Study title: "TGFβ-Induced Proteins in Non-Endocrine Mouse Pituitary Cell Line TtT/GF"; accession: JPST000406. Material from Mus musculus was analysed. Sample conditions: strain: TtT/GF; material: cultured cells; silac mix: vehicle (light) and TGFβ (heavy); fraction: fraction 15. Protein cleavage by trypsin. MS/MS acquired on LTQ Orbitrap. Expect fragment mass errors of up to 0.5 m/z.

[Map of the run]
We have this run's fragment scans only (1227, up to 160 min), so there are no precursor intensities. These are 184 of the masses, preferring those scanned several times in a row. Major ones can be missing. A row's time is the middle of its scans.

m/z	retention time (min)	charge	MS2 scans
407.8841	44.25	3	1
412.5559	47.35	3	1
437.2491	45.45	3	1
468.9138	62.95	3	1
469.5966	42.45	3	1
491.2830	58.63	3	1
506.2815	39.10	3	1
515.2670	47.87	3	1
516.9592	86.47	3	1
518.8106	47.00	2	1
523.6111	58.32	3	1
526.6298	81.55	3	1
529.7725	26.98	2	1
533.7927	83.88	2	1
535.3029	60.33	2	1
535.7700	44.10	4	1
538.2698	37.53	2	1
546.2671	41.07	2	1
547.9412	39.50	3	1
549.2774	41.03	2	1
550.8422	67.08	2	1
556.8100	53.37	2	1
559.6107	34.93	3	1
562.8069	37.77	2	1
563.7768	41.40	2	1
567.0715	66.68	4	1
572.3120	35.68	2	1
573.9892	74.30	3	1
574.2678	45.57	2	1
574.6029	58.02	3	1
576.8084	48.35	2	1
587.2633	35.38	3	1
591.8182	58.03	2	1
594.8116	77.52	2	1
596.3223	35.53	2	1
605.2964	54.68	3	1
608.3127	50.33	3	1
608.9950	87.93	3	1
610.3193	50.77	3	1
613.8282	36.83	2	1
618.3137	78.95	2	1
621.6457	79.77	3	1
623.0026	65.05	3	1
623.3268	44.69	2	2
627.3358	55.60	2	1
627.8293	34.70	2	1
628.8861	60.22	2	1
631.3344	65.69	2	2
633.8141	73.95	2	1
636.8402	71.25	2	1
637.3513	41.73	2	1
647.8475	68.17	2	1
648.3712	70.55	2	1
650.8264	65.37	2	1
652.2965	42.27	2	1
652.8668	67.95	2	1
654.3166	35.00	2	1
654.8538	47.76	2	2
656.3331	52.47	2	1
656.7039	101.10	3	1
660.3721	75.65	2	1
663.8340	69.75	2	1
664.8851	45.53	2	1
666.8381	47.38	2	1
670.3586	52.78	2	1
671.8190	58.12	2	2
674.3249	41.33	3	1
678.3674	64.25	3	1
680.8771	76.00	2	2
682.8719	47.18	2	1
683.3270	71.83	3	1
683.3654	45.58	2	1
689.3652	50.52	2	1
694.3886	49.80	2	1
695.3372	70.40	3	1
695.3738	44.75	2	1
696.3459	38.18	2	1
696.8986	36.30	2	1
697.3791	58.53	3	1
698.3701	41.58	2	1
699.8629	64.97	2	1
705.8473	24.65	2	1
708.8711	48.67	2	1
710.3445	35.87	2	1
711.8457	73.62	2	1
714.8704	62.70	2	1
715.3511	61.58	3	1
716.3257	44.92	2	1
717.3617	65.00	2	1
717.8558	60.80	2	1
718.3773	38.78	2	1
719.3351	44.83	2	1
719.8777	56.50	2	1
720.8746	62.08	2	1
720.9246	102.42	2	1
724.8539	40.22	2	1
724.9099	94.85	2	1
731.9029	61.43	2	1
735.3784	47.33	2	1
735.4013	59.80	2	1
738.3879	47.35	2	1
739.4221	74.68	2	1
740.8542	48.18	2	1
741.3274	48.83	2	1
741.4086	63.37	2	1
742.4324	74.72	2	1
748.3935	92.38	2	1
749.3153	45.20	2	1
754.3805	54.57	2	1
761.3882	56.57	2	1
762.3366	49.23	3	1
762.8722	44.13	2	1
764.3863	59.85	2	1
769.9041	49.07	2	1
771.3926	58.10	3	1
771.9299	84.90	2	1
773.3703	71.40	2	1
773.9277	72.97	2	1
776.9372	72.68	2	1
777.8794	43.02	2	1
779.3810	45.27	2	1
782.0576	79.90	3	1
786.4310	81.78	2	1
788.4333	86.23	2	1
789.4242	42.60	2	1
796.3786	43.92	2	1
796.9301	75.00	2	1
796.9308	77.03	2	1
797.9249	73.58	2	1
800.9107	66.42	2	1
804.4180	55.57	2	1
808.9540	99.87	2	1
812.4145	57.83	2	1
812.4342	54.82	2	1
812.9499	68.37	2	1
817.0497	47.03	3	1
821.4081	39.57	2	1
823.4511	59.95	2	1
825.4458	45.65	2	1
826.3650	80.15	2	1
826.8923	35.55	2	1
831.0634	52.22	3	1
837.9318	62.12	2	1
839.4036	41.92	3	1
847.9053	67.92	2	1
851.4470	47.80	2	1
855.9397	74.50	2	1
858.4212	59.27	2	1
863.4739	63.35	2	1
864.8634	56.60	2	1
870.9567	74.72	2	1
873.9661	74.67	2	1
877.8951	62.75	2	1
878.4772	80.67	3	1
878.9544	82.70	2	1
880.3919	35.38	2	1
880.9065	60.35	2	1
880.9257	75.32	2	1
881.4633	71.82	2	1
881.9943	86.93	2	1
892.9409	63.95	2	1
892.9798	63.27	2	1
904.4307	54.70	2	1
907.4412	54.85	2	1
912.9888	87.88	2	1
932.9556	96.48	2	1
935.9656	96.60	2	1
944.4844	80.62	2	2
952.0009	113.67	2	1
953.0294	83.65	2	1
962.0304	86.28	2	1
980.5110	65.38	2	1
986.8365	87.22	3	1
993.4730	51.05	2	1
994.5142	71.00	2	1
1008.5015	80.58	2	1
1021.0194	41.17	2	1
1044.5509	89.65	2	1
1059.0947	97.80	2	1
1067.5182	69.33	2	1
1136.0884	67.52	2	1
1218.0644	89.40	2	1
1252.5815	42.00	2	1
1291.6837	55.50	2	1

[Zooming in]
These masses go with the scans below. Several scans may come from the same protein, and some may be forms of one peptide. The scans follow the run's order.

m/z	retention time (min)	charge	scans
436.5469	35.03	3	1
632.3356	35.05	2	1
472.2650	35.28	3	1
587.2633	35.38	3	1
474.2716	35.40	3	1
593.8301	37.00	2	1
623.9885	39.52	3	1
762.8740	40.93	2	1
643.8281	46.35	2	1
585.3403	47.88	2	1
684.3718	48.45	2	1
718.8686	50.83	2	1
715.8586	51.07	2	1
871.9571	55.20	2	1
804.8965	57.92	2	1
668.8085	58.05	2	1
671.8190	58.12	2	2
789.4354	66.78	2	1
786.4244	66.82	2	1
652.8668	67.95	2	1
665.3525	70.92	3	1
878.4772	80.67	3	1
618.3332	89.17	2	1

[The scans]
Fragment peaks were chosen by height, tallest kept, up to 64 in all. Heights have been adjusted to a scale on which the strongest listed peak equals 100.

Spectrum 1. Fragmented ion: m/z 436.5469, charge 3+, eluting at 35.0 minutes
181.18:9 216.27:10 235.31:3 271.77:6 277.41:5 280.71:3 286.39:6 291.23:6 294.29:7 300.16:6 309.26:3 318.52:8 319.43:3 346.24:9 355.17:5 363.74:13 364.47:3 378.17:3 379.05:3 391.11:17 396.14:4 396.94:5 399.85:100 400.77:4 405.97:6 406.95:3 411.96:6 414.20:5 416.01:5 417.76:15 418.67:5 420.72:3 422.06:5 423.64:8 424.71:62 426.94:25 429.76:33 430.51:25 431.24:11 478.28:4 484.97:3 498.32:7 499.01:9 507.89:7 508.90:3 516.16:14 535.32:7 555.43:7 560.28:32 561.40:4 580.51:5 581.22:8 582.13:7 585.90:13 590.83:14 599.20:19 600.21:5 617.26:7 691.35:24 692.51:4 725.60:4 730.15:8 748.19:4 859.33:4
Peaks accounted for: 181.18 [y1], 216.27 [y3++], 294.29 [y2], 309.26 [b5++], 346.24 [y5++], 391.11 [y9+++], 414.20 [y3-NH3], 431.24 [y3], 478.28 [y7++], 516.16 [b4], 535.32 [y8++], 560.28 [y4], 561.40 [y4 M+1], 585.90 [y9++], 599.20 [b5-H2O], 617.26 [b5], 691.35 [y5], 692.51 [y5 M+1], 748.19 [b6], 859.33 [b7-H2O]
Putative peptide: HTNYTMEHIR(+6.02) (confidence 0.50) or HTNYTMEHLR(+6.02) (confidence 0.50)

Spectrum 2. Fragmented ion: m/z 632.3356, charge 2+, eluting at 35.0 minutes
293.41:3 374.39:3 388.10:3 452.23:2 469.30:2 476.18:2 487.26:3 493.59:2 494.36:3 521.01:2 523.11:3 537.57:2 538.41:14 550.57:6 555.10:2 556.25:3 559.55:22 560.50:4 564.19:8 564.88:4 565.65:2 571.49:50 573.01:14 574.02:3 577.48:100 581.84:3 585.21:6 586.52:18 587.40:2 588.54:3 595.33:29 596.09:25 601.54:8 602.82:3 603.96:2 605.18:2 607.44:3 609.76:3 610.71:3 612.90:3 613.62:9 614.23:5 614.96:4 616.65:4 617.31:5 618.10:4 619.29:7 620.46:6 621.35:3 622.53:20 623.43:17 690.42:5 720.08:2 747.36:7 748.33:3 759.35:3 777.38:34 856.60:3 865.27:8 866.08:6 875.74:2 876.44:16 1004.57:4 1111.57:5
Peaks accounted for: 388.10 [b4], 469.30 [b5-H2O], 476.18 [y4], 487.26 [b5], 538.41 [y10++], 573.01 [y11-H2O++], 577.48 [y5], 690.42 [y6], 759.35 [y7-H2O], 777.38 [y7], 876.44 [y8], 1004.57 [y9], 1111.57 [b11]
Putative peptide: TSAQVSLTEGHK(+6.02) (confidence 0.99)

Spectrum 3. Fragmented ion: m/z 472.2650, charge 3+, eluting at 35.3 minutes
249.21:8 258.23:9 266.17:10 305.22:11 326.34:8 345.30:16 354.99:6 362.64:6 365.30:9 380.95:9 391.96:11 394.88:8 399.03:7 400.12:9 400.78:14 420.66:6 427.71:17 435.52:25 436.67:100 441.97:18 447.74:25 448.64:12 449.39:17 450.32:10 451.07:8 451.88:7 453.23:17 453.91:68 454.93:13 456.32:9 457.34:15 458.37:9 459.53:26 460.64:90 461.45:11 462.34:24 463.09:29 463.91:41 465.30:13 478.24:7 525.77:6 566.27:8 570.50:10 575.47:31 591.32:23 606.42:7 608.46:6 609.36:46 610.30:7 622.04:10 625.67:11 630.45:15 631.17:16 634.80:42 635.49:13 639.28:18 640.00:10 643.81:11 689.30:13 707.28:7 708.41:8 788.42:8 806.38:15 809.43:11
Peaks accounted for: 266.17 [b2], 354.99 [y6++], 365.30 [b3], 478.24 [b4], 525.77 [y9++], 570.50 [b10++], 575.47 [y10++], 591.32 [y5-H2O], 606.42 [b5], 609.36 [y5], 610.30 [y5 M+1], 634.80 [b11++], 639.28 [y11++], 707.28 [b6], 708.41 [y6], 788.42 [b7-H2O], 806.38 [b7], 809.43 [y7]
Putative peptide: HQVIQTVHPVEK (confidence 0.99)

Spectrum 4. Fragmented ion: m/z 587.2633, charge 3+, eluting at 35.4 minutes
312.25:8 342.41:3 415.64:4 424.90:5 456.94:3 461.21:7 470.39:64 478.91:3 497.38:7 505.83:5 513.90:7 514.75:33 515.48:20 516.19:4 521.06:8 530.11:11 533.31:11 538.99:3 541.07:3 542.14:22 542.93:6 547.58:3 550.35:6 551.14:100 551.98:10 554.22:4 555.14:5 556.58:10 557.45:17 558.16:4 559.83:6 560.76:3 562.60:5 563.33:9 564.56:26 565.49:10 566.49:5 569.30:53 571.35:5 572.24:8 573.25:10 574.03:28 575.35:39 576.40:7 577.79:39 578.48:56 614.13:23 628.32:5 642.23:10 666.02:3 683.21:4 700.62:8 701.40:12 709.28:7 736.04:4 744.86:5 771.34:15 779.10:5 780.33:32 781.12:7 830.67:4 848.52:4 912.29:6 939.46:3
Peaks accounted for: 456.94 [b10++], 470.39 [y4], 557.45 [y5], 574.03 [b12++], 666.02 [y13++], 700.62 [y14-H2O++], 701.40 [y7], 744.86 [y15++], 780.33 [y16++], 848.52 [y8]
Putative peptide: VTAASGHC(+57.02)GAFSGSDSSR(+6.02) (confidence 0.99)

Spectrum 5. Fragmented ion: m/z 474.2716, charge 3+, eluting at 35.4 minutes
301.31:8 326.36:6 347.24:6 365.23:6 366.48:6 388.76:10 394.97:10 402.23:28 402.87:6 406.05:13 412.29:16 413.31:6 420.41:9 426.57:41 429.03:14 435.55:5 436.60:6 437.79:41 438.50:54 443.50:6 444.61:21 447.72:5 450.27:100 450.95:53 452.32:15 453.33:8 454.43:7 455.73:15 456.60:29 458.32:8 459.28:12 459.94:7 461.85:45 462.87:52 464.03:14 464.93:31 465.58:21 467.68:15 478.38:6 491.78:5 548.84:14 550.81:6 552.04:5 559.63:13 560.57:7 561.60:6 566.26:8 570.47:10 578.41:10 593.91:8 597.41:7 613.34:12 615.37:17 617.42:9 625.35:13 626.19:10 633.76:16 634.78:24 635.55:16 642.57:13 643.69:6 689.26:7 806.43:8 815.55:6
Against scan 3, this peptide measures about 6.02 Da heavier. Shared peaks include that scan's b3, b7, b10++ and b11++. Shifted by that mass, divided by the ion's charge: scan 3's y5 to 615.37, y7 to 815.55, y11++ to 642.57.
Peaks accounted for: 365.23 [b3], 570.47 [b10++], 578.41 [y10++ or a5], 597.41 [y5-H2O], 615.37 [y5], 634.78 [b11++], 642.57 [y11++], 806.43 [b7], 815.55 [y7]
Putative peptide: HQVIQTVHPVEK(+6.02) (confidence 0.99)

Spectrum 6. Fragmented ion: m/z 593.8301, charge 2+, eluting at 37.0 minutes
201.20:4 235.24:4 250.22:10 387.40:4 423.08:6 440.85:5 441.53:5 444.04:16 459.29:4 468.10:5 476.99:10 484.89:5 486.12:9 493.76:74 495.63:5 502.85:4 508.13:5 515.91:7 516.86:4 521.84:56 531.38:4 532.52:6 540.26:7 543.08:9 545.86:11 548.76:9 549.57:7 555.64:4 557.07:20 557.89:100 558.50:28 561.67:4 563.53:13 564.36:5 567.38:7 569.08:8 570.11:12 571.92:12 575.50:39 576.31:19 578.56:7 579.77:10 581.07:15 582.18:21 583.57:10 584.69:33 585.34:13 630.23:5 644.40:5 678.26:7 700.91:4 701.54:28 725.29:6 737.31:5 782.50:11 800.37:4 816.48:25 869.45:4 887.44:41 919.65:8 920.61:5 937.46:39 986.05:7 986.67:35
Peaks accounted for: 201.20 [b2], 250.22 [y2], 387.40 [y3], 444.04 [y4 or y9++], 468.10 [b5-H2O], 486.12 [b5], 493.76 [y10++], 540.26 [y5-NH3], 543.08 [b6 or y11++], 584.69 [precursor-H2O++], 630.23 [b7], 644.40 [y6], 701.54 [y7], 725.29 [b8-H2O], 782.50 [b9-H2O], 800.37 [b9], 816.48 [y8], 869.45 [y9-H2O], 887.44 [y9], 937.46 [b10], 986.67 [y10]
Putative peptide: TVVADGSLGHPK(+6.02) (confidence 0.99)

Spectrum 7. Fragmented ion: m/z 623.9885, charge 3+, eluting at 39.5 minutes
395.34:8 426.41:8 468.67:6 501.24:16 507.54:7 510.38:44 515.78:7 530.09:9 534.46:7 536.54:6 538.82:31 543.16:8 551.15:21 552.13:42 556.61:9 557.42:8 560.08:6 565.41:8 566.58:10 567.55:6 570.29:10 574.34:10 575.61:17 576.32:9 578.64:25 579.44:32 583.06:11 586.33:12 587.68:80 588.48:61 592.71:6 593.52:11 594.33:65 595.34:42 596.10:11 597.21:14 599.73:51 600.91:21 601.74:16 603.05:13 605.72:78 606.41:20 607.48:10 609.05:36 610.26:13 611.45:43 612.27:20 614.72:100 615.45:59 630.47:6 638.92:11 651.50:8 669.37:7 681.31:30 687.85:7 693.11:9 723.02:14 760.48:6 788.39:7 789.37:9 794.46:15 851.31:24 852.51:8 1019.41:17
Peaks accounted for: 510.38 [y10++], 538.82 [b9++], 565.41 [y11-H2O++], 574.34 [y11++], 576.32 [y6-H2O], 586.33 [b10-H2O++ or y16+++], 594.33 [y6], 638.92 [b11++], 681.31 [y7], 723.02 [b13++], 794.46 [y8], 851.31 [b7], 852.51 [b7 M+1], 1019.41 [y10]
Putative peptide: LEQHSQQPQLSPATSGR(+6.02) (confidence 0.80)

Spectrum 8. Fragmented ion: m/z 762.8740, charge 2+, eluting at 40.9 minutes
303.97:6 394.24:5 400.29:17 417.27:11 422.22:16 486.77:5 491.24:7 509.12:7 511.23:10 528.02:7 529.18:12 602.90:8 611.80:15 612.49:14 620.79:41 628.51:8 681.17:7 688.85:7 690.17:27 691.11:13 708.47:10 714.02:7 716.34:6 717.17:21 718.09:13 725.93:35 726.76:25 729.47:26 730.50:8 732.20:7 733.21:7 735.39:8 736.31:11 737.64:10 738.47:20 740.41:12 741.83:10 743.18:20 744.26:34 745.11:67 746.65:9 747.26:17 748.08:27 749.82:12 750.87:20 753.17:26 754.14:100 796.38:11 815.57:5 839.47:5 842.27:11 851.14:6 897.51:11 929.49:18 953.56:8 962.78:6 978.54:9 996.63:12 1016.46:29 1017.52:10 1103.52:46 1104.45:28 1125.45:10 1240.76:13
Peaks accounted for: 394.24 [a5], 400.29 [y3], 422.22 [b5], 491.24 [b6-H2O], 511.23 [y4-H2O], 529.18 [y4], 620.79 [y11++], 729.47 [y6], 730.50 [y6 M+1], 754.14 [precursor-H2O++], 796.38 [b9], 897.51 [b10], 929.49 [y8], 978.54 [b11-H2O], 996.63 [b11], 1016.46 [y9], 1017.52 [y9 M+1], 1103.52 [y10], 1104.45 [y10 M+1], 1125.45 [b12]
Putative peptide: GGGLHSSSLTVEC(+57.02)SK(+6.02) (confidence 0.99)

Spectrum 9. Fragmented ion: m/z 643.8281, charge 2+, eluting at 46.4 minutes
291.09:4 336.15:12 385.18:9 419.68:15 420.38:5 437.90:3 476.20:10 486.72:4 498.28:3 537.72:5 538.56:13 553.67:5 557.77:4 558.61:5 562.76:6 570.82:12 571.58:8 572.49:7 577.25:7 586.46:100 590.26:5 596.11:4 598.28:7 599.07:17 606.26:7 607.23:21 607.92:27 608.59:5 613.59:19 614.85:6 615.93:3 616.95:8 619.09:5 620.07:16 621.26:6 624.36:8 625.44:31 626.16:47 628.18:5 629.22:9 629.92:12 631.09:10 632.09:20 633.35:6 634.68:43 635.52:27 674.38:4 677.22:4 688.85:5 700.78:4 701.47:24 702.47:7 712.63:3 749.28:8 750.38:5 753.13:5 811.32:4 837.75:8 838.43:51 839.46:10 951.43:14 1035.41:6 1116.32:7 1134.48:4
Peaks accounted for: 336.15 [b3], 419.68 [y7++], 476.20 [y8++], 538.56 [y5], 586.46 [y10++ or b5], 634.68 [precursor-H2O++], 701.47 [y6], 702.47 [y6 M+1], 749.28 [b6], 838.43 [y7], 839.46 [y7 M+1], 951.43 [y8], 1035.41 [b9], 1134.48 [b10]
Putative peptide: DGYIHYGQTVK(+6.02) (confidence 0.99)

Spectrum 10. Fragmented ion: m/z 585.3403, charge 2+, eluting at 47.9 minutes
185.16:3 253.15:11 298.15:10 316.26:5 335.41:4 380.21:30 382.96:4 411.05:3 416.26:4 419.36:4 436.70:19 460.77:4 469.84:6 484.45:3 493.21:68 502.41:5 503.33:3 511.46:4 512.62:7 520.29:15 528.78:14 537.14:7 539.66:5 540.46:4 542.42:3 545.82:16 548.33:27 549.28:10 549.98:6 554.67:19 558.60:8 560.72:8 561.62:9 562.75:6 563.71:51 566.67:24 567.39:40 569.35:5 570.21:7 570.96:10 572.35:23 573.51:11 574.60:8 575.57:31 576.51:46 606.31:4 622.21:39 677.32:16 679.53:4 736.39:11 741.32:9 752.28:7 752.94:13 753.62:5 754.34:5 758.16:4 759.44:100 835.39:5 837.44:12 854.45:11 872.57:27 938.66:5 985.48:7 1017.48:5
Peaks accounted for: 185.16 [b2], 298.15 [b3], 380.21 [y7++], 419.36 [y4-NH3], 436.70 [y8++], 493.21 [y5], 528.78 [y10++], 548.33 [b5], 549.28 [b5 M+1], 576.51 [precursor-H2O++], 622.21 [y6], 677.32 [b6], 741.32 [y7-H2O], 759.44 [y7], 835.39 [b8], 854.45 [y8-H2O], 872.57 [y8], 985.48 [y9]
Putative peptide: LALLHEGTGPR(+6.02) (confidence 0.99)

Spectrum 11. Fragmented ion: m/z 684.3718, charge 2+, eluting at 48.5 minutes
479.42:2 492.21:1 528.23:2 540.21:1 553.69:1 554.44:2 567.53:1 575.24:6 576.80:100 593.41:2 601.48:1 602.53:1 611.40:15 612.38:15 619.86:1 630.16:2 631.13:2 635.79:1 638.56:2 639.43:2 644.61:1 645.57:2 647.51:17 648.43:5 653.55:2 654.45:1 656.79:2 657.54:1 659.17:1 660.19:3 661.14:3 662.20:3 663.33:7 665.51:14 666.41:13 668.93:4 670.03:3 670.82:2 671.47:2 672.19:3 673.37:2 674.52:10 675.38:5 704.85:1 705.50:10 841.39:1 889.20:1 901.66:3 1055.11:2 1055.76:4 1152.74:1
Peaks accounted for: 576.80 [y11++], 612.38 [y12++], 645.57 [b8-H2O], 663.33 [b8], 705.50 [y6], 901.66 [y8], 1055.76 [y10]
Putative peptide: GSAPPGPVPEGQIR(+6.02) (confidence 0.80)

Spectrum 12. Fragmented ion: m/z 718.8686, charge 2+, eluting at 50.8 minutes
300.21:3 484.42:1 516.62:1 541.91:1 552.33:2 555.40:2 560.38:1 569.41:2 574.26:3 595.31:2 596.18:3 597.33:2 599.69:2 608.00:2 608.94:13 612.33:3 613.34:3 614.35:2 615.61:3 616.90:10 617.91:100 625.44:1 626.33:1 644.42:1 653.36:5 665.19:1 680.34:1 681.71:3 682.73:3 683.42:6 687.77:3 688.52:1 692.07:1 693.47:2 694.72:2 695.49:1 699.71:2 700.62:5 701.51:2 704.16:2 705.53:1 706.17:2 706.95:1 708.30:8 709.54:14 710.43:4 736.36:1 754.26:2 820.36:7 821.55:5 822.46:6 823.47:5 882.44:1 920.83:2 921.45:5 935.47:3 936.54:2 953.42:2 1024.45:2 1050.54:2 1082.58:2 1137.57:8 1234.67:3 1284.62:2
Peaks accounted for: 555.40 [y5], 608.94 [y12-H2O++], 617.91 [y12++], 653.36 [y13++], 683.42 [y7], 709.54 [precursor-H2O++], 754.26 [b7], 820.36 [y8], 921.45 [y9], 935.47 [b10-H2O], 936.54 [b10-H2O M+1], 953.42 [b10], 1024.45 [b11], 1234.67 [y12], 1284.62 [b13]
Putative peptide: MAPSETHGAAAIFK(+6.02) (confidence 0.99)

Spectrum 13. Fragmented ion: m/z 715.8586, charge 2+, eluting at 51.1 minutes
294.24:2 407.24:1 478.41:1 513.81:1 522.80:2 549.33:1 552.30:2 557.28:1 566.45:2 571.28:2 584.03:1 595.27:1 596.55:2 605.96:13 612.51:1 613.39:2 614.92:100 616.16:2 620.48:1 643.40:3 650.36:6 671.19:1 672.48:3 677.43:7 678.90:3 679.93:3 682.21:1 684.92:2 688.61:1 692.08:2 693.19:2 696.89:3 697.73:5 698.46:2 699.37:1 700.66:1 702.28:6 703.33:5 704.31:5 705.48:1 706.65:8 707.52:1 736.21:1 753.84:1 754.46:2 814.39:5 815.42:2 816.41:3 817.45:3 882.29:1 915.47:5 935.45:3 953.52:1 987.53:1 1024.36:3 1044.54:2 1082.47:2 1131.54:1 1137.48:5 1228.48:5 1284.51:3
Compared with scan 12, this peptide measures about 6.02 Da lighter. The peaks in common include that scan's b11 and b13. Shifted by that mass: that scan's y5 to 549.33, y7 to 677.43, y8 to 814.39, y9 to 915.47, y12 to 1228.48.
Peaks accounted for: 294.24 [y2], 407.24 [y3], 549.33 [y5], 605.96 [y12-H2O++], 614.92 [y12++], 650.36 [y13++], 677.43 [y7], 814.39 [y8], 815.42 [y8 M+1], 915.47 [y9], 935.45 [b10-H2O], 1024.36 [b11], 1044.54 [y10], 1137.48 [b12], 1228.48 [y12], 1284.51 [b13]
Putative peptide: MAPSETHGAAAIFK (confidence 0.99)

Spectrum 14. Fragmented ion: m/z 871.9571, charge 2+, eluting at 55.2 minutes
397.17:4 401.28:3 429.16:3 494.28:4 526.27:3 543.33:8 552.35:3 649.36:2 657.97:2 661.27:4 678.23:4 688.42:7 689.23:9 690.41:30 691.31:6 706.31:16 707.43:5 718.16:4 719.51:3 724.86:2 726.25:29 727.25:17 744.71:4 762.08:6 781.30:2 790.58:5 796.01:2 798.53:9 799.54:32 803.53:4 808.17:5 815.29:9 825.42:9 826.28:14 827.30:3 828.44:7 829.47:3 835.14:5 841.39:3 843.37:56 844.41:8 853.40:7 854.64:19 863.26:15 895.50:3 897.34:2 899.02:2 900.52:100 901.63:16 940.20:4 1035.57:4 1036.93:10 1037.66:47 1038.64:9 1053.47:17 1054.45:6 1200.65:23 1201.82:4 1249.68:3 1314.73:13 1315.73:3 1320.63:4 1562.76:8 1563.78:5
Peaks accounted for: 401.28 [a4], 429.16 [b4], 494.28 [y4], 526.27 [b5-NH3], 543.33 [b5], 657.97 [y11++], 678.23 [a6], 688.42 [b6-H2O], 689.23 [b6-NH3], 690.41 [y6], 691.31 [y6 M+1], 706.31 [b6], 707.43 [b6 M+1], 726.25 [y12++], 762.08 [y13++], 790.58 [y14++], 803.53 [y7], 815.29 [a7], 825.42 [b7-H2O], 826.28 [b7-NH3], 827.30 [b7-NH3 M+1], 843.37 [b7], 844.41 [b7 M+1], 863.26 [precursor-H2O++], 900.52 [y8], 901.63 [y8 M+1], 1035.57 [b9-H2O], 1037.66 [y9], 1038.64 [y9 M+1], 1053.47 [b9], 1054.45 [b9 M+1], 1200.65 [y10], 1201.82 [y10 M+1], 1249.68 [b11], 1314.73 [y11], 1315.73 [y11 M+1], 1320.63 [b12]
Putative peptide: YGAHNYHPLPVALER(+6.02) (confidence 0.99)

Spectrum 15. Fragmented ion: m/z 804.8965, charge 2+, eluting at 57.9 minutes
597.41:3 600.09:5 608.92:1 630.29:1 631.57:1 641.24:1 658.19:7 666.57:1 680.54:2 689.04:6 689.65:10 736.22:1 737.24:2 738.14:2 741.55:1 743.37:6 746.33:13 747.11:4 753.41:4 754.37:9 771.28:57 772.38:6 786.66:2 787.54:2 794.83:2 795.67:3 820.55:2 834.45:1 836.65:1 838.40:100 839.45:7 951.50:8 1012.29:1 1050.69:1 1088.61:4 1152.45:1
Peaks accounted for: 597.41 [y5], 658.19 [b5], 743.37 [a6], 753.41 [b6-H2O], 754.37 [b6-NH3], 771.28 [b6], 772.38 [b6 M+1], 820.55 [y8-H2O], 838.40 [y8], 839.45 [y8 M+1], 951.50 [y9], 1088.61 [y10]
Putative peptide: YNDQHIPGSPFTAR(+6.02) (confidence 0.99)

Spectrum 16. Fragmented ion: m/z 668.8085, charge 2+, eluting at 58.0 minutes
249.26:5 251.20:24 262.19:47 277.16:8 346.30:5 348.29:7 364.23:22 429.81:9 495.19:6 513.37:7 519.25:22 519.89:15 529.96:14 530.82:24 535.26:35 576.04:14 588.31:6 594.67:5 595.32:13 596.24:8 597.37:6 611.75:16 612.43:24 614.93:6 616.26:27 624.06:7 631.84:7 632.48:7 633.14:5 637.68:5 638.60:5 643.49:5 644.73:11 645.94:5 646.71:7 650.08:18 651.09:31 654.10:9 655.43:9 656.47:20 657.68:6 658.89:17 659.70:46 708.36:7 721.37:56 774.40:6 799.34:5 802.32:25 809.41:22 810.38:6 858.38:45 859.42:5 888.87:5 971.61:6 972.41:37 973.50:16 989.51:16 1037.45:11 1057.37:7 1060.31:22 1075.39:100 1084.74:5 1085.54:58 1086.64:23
Peaks accounted for: 249.26 [a2], 262.19 [y2], 277.16 [b2], 348.29 [b3], 429.81 [y7++], 495.19 [y8++], 530.82 [y9++], 535.26 [y5], 588.31 [a5], 612.43 [y10++], 616.26 [b5], 659.70 [precursor-H2O++], 721.37 [y6], 774.40 [a6], 802.32 [b6], 858.38 [y7], 859.42 [b7], 972.41 [y8-NH3], 973.50 [y8-NH3 M+1], 989.51 [y8], 1057.37 [b9-H2O], 1075.39 [b9]
Putative peptide: IYAMHWGTDSR (confidence 0.99)

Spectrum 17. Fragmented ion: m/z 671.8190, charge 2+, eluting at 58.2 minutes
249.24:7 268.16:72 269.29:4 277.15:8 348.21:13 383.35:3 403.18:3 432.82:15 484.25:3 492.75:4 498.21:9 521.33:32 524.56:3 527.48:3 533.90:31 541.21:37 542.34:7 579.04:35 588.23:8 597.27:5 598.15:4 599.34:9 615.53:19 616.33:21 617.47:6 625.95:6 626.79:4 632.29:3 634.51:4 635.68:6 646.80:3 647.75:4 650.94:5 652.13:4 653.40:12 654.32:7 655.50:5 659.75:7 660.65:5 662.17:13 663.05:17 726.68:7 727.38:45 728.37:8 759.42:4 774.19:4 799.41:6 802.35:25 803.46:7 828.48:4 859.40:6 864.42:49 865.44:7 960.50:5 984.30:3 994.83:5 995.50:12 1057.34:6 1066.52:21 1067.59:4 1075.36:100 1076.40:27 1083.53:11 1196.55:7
Relative to scan 16, the neutral mass is about 6.02 Da heavier. Shared peaks include scan 16's b2, b3, b5, b6, b7 and b9. Moved by the same mass, divided by the ion's charge: scan 16's y2 to 268.16, y5 to 541.21, y6 to 727.38, y7 to 864.42, y7++ to 432.82.
Peaks accounted for: 249.24 [a2], 268.16 [y2], 277.15 [b2], 348.21 [b3], 383.35 [y3], 432.82 [y7++], 484.25 [y4], 498.21 [y8++], 533.90 [y9++], 541.21 [y5], 542.34 [y5 M+1], 615.53 [y10++], 616.33 [b5], 617.47 [b5 M+1], 663.05 [precursor-H2O++], 727.38 [y6], 728.37 [y6 M+1], 802.35 [b6], 803.46 [b6 M+1], 859.40 [b7], 864.42 [y7], 865.44 [y7 M+1], 960.50 [b8], 995.50 [y8], 1066.52 [y9], 1067.59 [y9 M+1], 1075.36 [b9], 1076.40 [b9 M+1]
Putative peptide: IYAMHWGTDSR(+6.02) (confidence 0.99)

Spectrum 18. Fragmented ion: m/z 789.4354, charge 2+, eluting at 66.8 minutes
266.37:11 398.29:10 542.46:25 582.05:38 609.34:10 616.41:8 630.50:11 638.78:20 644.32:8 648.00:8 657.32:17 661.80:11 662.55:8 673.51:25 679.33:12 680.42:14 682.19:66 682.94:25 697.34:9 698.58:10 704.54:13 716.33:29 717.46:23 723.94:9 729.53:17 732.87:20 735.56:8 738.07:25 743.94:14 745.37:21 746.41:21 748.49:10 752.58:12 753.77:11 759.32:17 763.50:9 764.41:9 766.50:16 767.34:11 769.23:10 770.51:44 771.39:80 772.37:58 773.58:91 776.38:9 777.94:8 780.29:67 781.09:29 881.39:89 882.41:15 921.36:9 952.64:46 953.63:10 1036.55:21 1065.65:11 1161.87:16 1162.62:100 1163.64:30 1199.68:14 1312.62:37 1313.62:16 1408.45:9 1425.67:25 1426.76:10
Peaks accounted for: 266.37 [y2], 398.29 [b4-H2O], 542.46 [y4], 582.05 [y10++], 609.34 [b6-NH3], 638.78 [y11++], 657.32 [y5], 679.33 [b7-H2O], 680.42 [b7-NH3], 682.19 [y12++], 697.34 [b7], 732.87 [y13++], 766.50 [b8-H2O], 776.38 [y6-H2O], 780.29 [precursor-H2O++], 881.39 [y7], 882.41 [y7 M+1], 921.36 [b9], 952.64 [y8], 953.63 [y8 M+1], 1036.55 [b10], 1065.65 [y9], 1162.62 [y10], 1163.64 [y10 M+1], 1199.68 [b11], 1312.62 [b12], 1313.62 [b12 M+1], 1425.67 [b13], 1426.76 [b13 M+1]
Putative peptide: LTSNPLASHDYILK(+6.02) (confidence 0.99)

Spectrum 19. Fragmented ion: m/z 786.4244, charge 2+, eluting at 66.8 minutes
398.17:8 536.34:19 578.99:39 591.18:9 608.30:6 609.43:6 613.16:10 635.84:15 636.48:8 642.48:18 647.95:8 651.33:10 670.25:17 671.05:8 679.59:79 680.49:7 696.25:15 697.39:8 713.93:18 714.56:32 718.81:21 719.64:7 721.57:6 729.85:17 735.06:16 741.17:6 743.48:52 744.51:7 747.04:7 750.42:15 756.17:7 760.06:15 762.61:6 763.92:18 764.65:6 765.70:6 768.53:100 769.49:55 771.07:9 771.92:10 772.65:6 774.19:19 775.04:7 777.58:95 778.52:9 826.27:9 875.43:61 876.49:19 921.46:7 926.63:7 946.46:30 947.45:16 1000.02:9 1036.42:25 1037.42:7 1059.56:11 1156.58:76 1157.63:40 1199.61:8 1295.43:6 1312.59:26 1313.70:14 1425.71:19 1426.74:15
Relative to scan 18, this peptide measures about 6.02 Da lighter. The peaks in common include scan 18's b7, b9, b10, b11, b12 and b13. Shifted by that mass: scan 18's y4 to 536.34, y5 to 651.33, y7 to 875.43, y8 to 946.46, y9 to 1059.56.
Peaks accounted for: 398.17 [b4-H2O], 536.34 [y4], 578.99 [y10++], 608.30 [b6-H2O], 609.43 [b6-NH3], 635.84 [y11++], 651.33 [y5], 679.59 [y12++], 697.39 [b7], 729.85 [y13++], 777.58 [precursor-H2O++], 875.43 [y7], 876.49 [y7 M+1], 921.46 [b9], 946.46 [y8], 947.45 [y8 M+1], 1036.42 [b10], 1037.42 [b10 M+1], 1059.56 [y9], 1156.58 [y10], 1157.63 [y10 M+1], 1199.61 [b11], 1312.59 [b12], 1313.70 [b12 M+1], 1425.71 [b13], 1426.74 [b13 M+1]
Putative peptide: LTSNPLASHDYILK (confidence 0.99)

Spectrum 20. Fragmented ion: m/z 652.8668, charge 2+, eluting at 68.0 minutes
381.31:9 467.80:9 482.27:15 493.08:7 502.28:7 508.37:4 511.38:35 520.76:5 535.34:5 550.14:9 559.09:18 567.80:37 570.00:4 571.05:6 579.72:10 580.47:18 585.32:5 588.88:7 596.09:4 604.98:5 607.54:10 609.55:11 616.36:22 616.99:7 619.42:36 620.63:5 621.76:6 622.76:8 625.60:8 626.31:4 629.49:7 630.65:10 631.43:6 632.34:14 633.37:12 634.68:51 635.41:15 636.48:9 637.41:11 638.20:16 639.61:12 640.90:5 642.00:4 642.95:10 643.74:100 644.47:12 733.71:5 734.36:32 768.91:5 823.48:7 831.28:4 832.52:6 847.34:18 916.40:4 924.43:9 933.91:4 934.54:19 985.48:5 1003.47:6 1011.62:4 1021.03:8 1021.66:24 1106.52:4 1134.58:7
Peaks accounted for: 381.31 [y3], 467.80 [y8++], 482.27 [y4], 511.38 [y9++], 567.80 [y10++], 619.42 [y5], 643.74 [precursor-H2O++], 734.36 [y6], 823.48 [b8], 847.34 [y7], 916.40 [y8-H2O], 924.43 [b9], 934.54 [y8], 1003.47 [y9-H2O], 1011.62 [b10], 1021.66 [y9], 1106.52 [b11-H2O], 1134.58 [y10]
Putative peptide: GLLSSLDHTSIR(+6.02) (confidence 0.99)

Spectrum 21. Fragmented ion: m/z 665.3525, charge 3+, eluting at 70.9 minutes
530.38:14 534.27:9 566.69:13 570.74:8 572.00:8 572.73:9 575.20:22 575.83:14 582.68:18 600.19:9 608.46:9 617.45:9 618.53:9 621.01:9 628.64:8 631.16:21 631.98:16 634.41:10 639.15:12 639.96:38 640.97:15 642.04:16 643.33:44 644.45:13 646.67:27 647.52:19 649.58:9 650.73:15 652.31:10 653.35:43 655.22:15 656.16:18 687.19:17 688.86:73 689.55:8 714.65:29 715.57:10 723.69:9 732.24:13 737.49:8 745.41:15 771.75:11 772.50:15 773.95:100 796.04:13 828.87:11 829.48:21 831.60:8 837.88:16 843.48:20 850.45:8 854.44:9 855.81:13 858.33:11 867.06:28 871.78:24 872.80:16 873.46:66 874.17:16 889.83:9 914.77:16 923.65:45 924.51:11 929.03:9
Peaks accounted for: 688.86 [y12++], 745.41 [y13++], 773.95 [y14++], 873.46 [y16++]
Putative peptide: FTAQGLPDLNHSQVYAVK(+6.02) (confidence 0.99)

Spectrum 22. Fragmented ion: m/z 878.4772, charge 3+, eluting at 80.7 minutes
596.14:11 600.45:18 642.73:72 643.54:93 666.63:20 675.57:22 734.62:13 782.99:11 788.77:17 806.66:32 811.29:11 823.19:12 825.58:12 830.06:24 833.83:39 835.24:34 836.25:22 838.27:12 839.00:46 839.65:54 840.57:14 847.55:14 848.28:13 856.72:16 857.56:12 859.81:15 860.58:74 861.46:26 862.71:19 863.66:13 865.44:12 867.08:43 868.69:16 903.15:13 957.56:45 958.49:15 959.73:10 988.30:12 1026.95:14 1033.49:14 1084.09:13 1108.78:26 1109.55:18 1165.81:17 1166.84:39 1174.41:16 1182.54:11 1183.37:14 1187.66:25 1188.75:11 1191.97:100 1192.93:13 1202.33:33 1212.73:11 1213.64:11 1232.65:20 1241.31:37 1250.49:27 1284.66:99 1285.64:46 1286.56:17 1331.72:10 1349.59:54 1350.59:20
Peaks accounted for: 675.57 [b13++], 833.83 [y23+++], 839.00 [y15++], 957.56 [b9], 958.49 [b9 M+1], 988.30 [y18++], 1108.78 [y20++], 1187.66 [y10], 1188.75 [y10 M+1], 1191.97 [b22++], 1212.73 [b12], 1241.31 [b23++], 1250.49 [y23++], 1284.66 [y11], 1285.64 [y11 M+1], 1349.59 [b13], 1350.59 [b13 M+1]
Putative peptide: K(+6.02)PADLQNLAPGTHPPFITFNSEVK(+6.02) (confidence 0.99)

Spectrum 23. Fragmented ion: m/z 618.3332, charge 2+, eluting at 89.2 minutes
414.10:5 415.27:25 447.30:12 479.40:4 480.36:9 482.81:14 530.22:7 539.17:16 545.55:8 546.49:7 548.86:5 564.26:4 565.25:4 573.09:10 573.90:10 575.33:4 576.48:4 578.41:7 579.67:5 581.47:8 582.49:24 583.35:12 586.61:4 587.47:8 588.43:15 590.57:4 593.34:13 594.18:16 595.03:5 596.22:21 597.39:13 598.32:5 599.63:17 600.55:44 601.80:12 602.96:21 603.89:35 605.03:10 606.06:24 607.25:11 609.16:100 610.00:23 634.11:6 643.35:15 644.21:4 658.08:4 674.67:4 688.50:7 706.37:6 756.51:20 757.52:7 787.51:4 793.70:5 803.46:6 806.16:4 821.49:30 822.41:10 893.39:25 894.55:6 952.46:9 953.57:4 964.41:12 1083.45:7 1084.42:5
Peaks accounted for: 415.27 [y3], 447.30 [y7++], 480.36 [b5], 482.81 [y8++], 530.22 [y4], 575.33 [b6-H2O], 593.34 [b6], 609.16 [precursor-H2O++], 643.35 [y5], 644.21 [y5 M+1], 688.50 [b7-H2O], 706.37 [b7], 756.51 [y6], 757.52 [y6 M+1], 803.46 [b8-H2O], 821.49 [b8], 822.41 [b8 M+1], 893.39 [y7], 894.55 [y7 M+1], 952.46 [b9], 953.57 [b9 M+1], 964.41 [y8], 1083.45 [b10], 1084.42 [b10 M+1]
Putative peptide: ASLAHLLDMMK(+6.02) (confidence 0.99)

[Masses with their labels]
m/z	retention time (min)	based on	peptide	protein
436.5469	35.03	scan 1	HTNYTMEHIR(+6.02) (I or L uncertain)	Actn4 (or a close relative)
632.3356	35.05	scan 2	TSAQVSLTEGHK(+6.02)	Vwa5a
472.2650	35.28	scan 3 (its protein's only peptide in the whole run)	HQVIQTVHPVEK	Adnp (rests on one peptide)
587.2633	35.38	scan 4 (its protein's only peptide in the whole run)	VTAASGHC(+57.02)GAFSGSDSSR(+6.02)	FAM120A (rests on one peptide)
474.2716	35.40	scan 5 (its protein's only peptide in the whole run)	HQVIQTVHPVEK(+6.02)	Adnp (rests on one peptide)
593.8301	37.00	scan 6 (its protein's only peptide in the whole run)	TVVADGSLGHPK(+6.02)	Pakap (rests on one peptide)
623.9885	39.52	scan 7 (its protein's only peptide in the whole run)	LEQHSQQPQLSPATSGR(+6.02) (uncertain)	Tor1aip1, if the peptide is right (rests on one peptide)
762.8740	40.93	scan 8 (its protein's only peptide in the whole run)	GGGLHSSSLTVEC(+57.02)SK(+6.02)	Tp53bp1 (rests on one peptide)
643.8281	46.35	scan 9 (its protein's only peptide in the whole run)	DGYIHYGQTVK(+6.02)	Rbpj (rests on one peptide)
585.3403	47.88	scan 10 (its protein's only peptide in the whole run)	LALLHEGTGPR(+6.02)	Smc3 (rests on one peptide)
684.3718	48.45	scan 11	GSAPPGPVPEGQIR(+6.02) (uncertain)	Gsto1, if the peptide is right
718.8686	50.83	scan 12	MAPSETHGAAAIFK(+6.02)	Myof
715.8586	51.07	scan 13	MAPSETHGAAAIFK	Myof
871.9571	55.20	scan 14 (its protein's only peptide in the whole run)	YGAHNYHPLPVALER(+6.02)	Oat (rests on one peptide)
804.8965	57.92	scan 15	YNDQHIPGSPFTAR(+6.02)	Flna
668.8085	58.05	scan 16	IYAMHWGTDSR	Gnb1 (or a close relative)
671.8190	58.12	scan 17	IYAMHWGTDSR(+6.02)	Gnb1 (or a close relative)
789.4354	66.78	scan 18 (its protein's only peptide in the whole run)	LTSNPLASHDYILK(+6.02)	Ergic1 (rests on one peptide)
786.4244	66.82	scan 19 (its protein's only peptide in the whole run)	LTSNPLASHDYILK	Ergic1 (rests on one peptide)
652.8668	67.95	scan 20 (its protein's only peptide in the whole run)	GLLSSLDHTSIR(+6.02)	Cyc1 (rests on one peptide)
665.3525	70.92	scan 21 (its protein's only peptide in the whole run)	FTAQGLPDLNHSQVYAVK(+6.02)	Upf1 (rests on one peptide)
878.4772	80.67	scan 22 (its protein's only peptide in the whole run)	K(+6.02)PADLQNLAPGTHPPFITFNSEVK(+6.02)	Clic4 (rests on one peptide)
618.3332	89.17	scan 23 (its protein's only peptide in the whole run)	ASLAHLLDMMK(+6.02)	Itpr3 (rests on one peptide)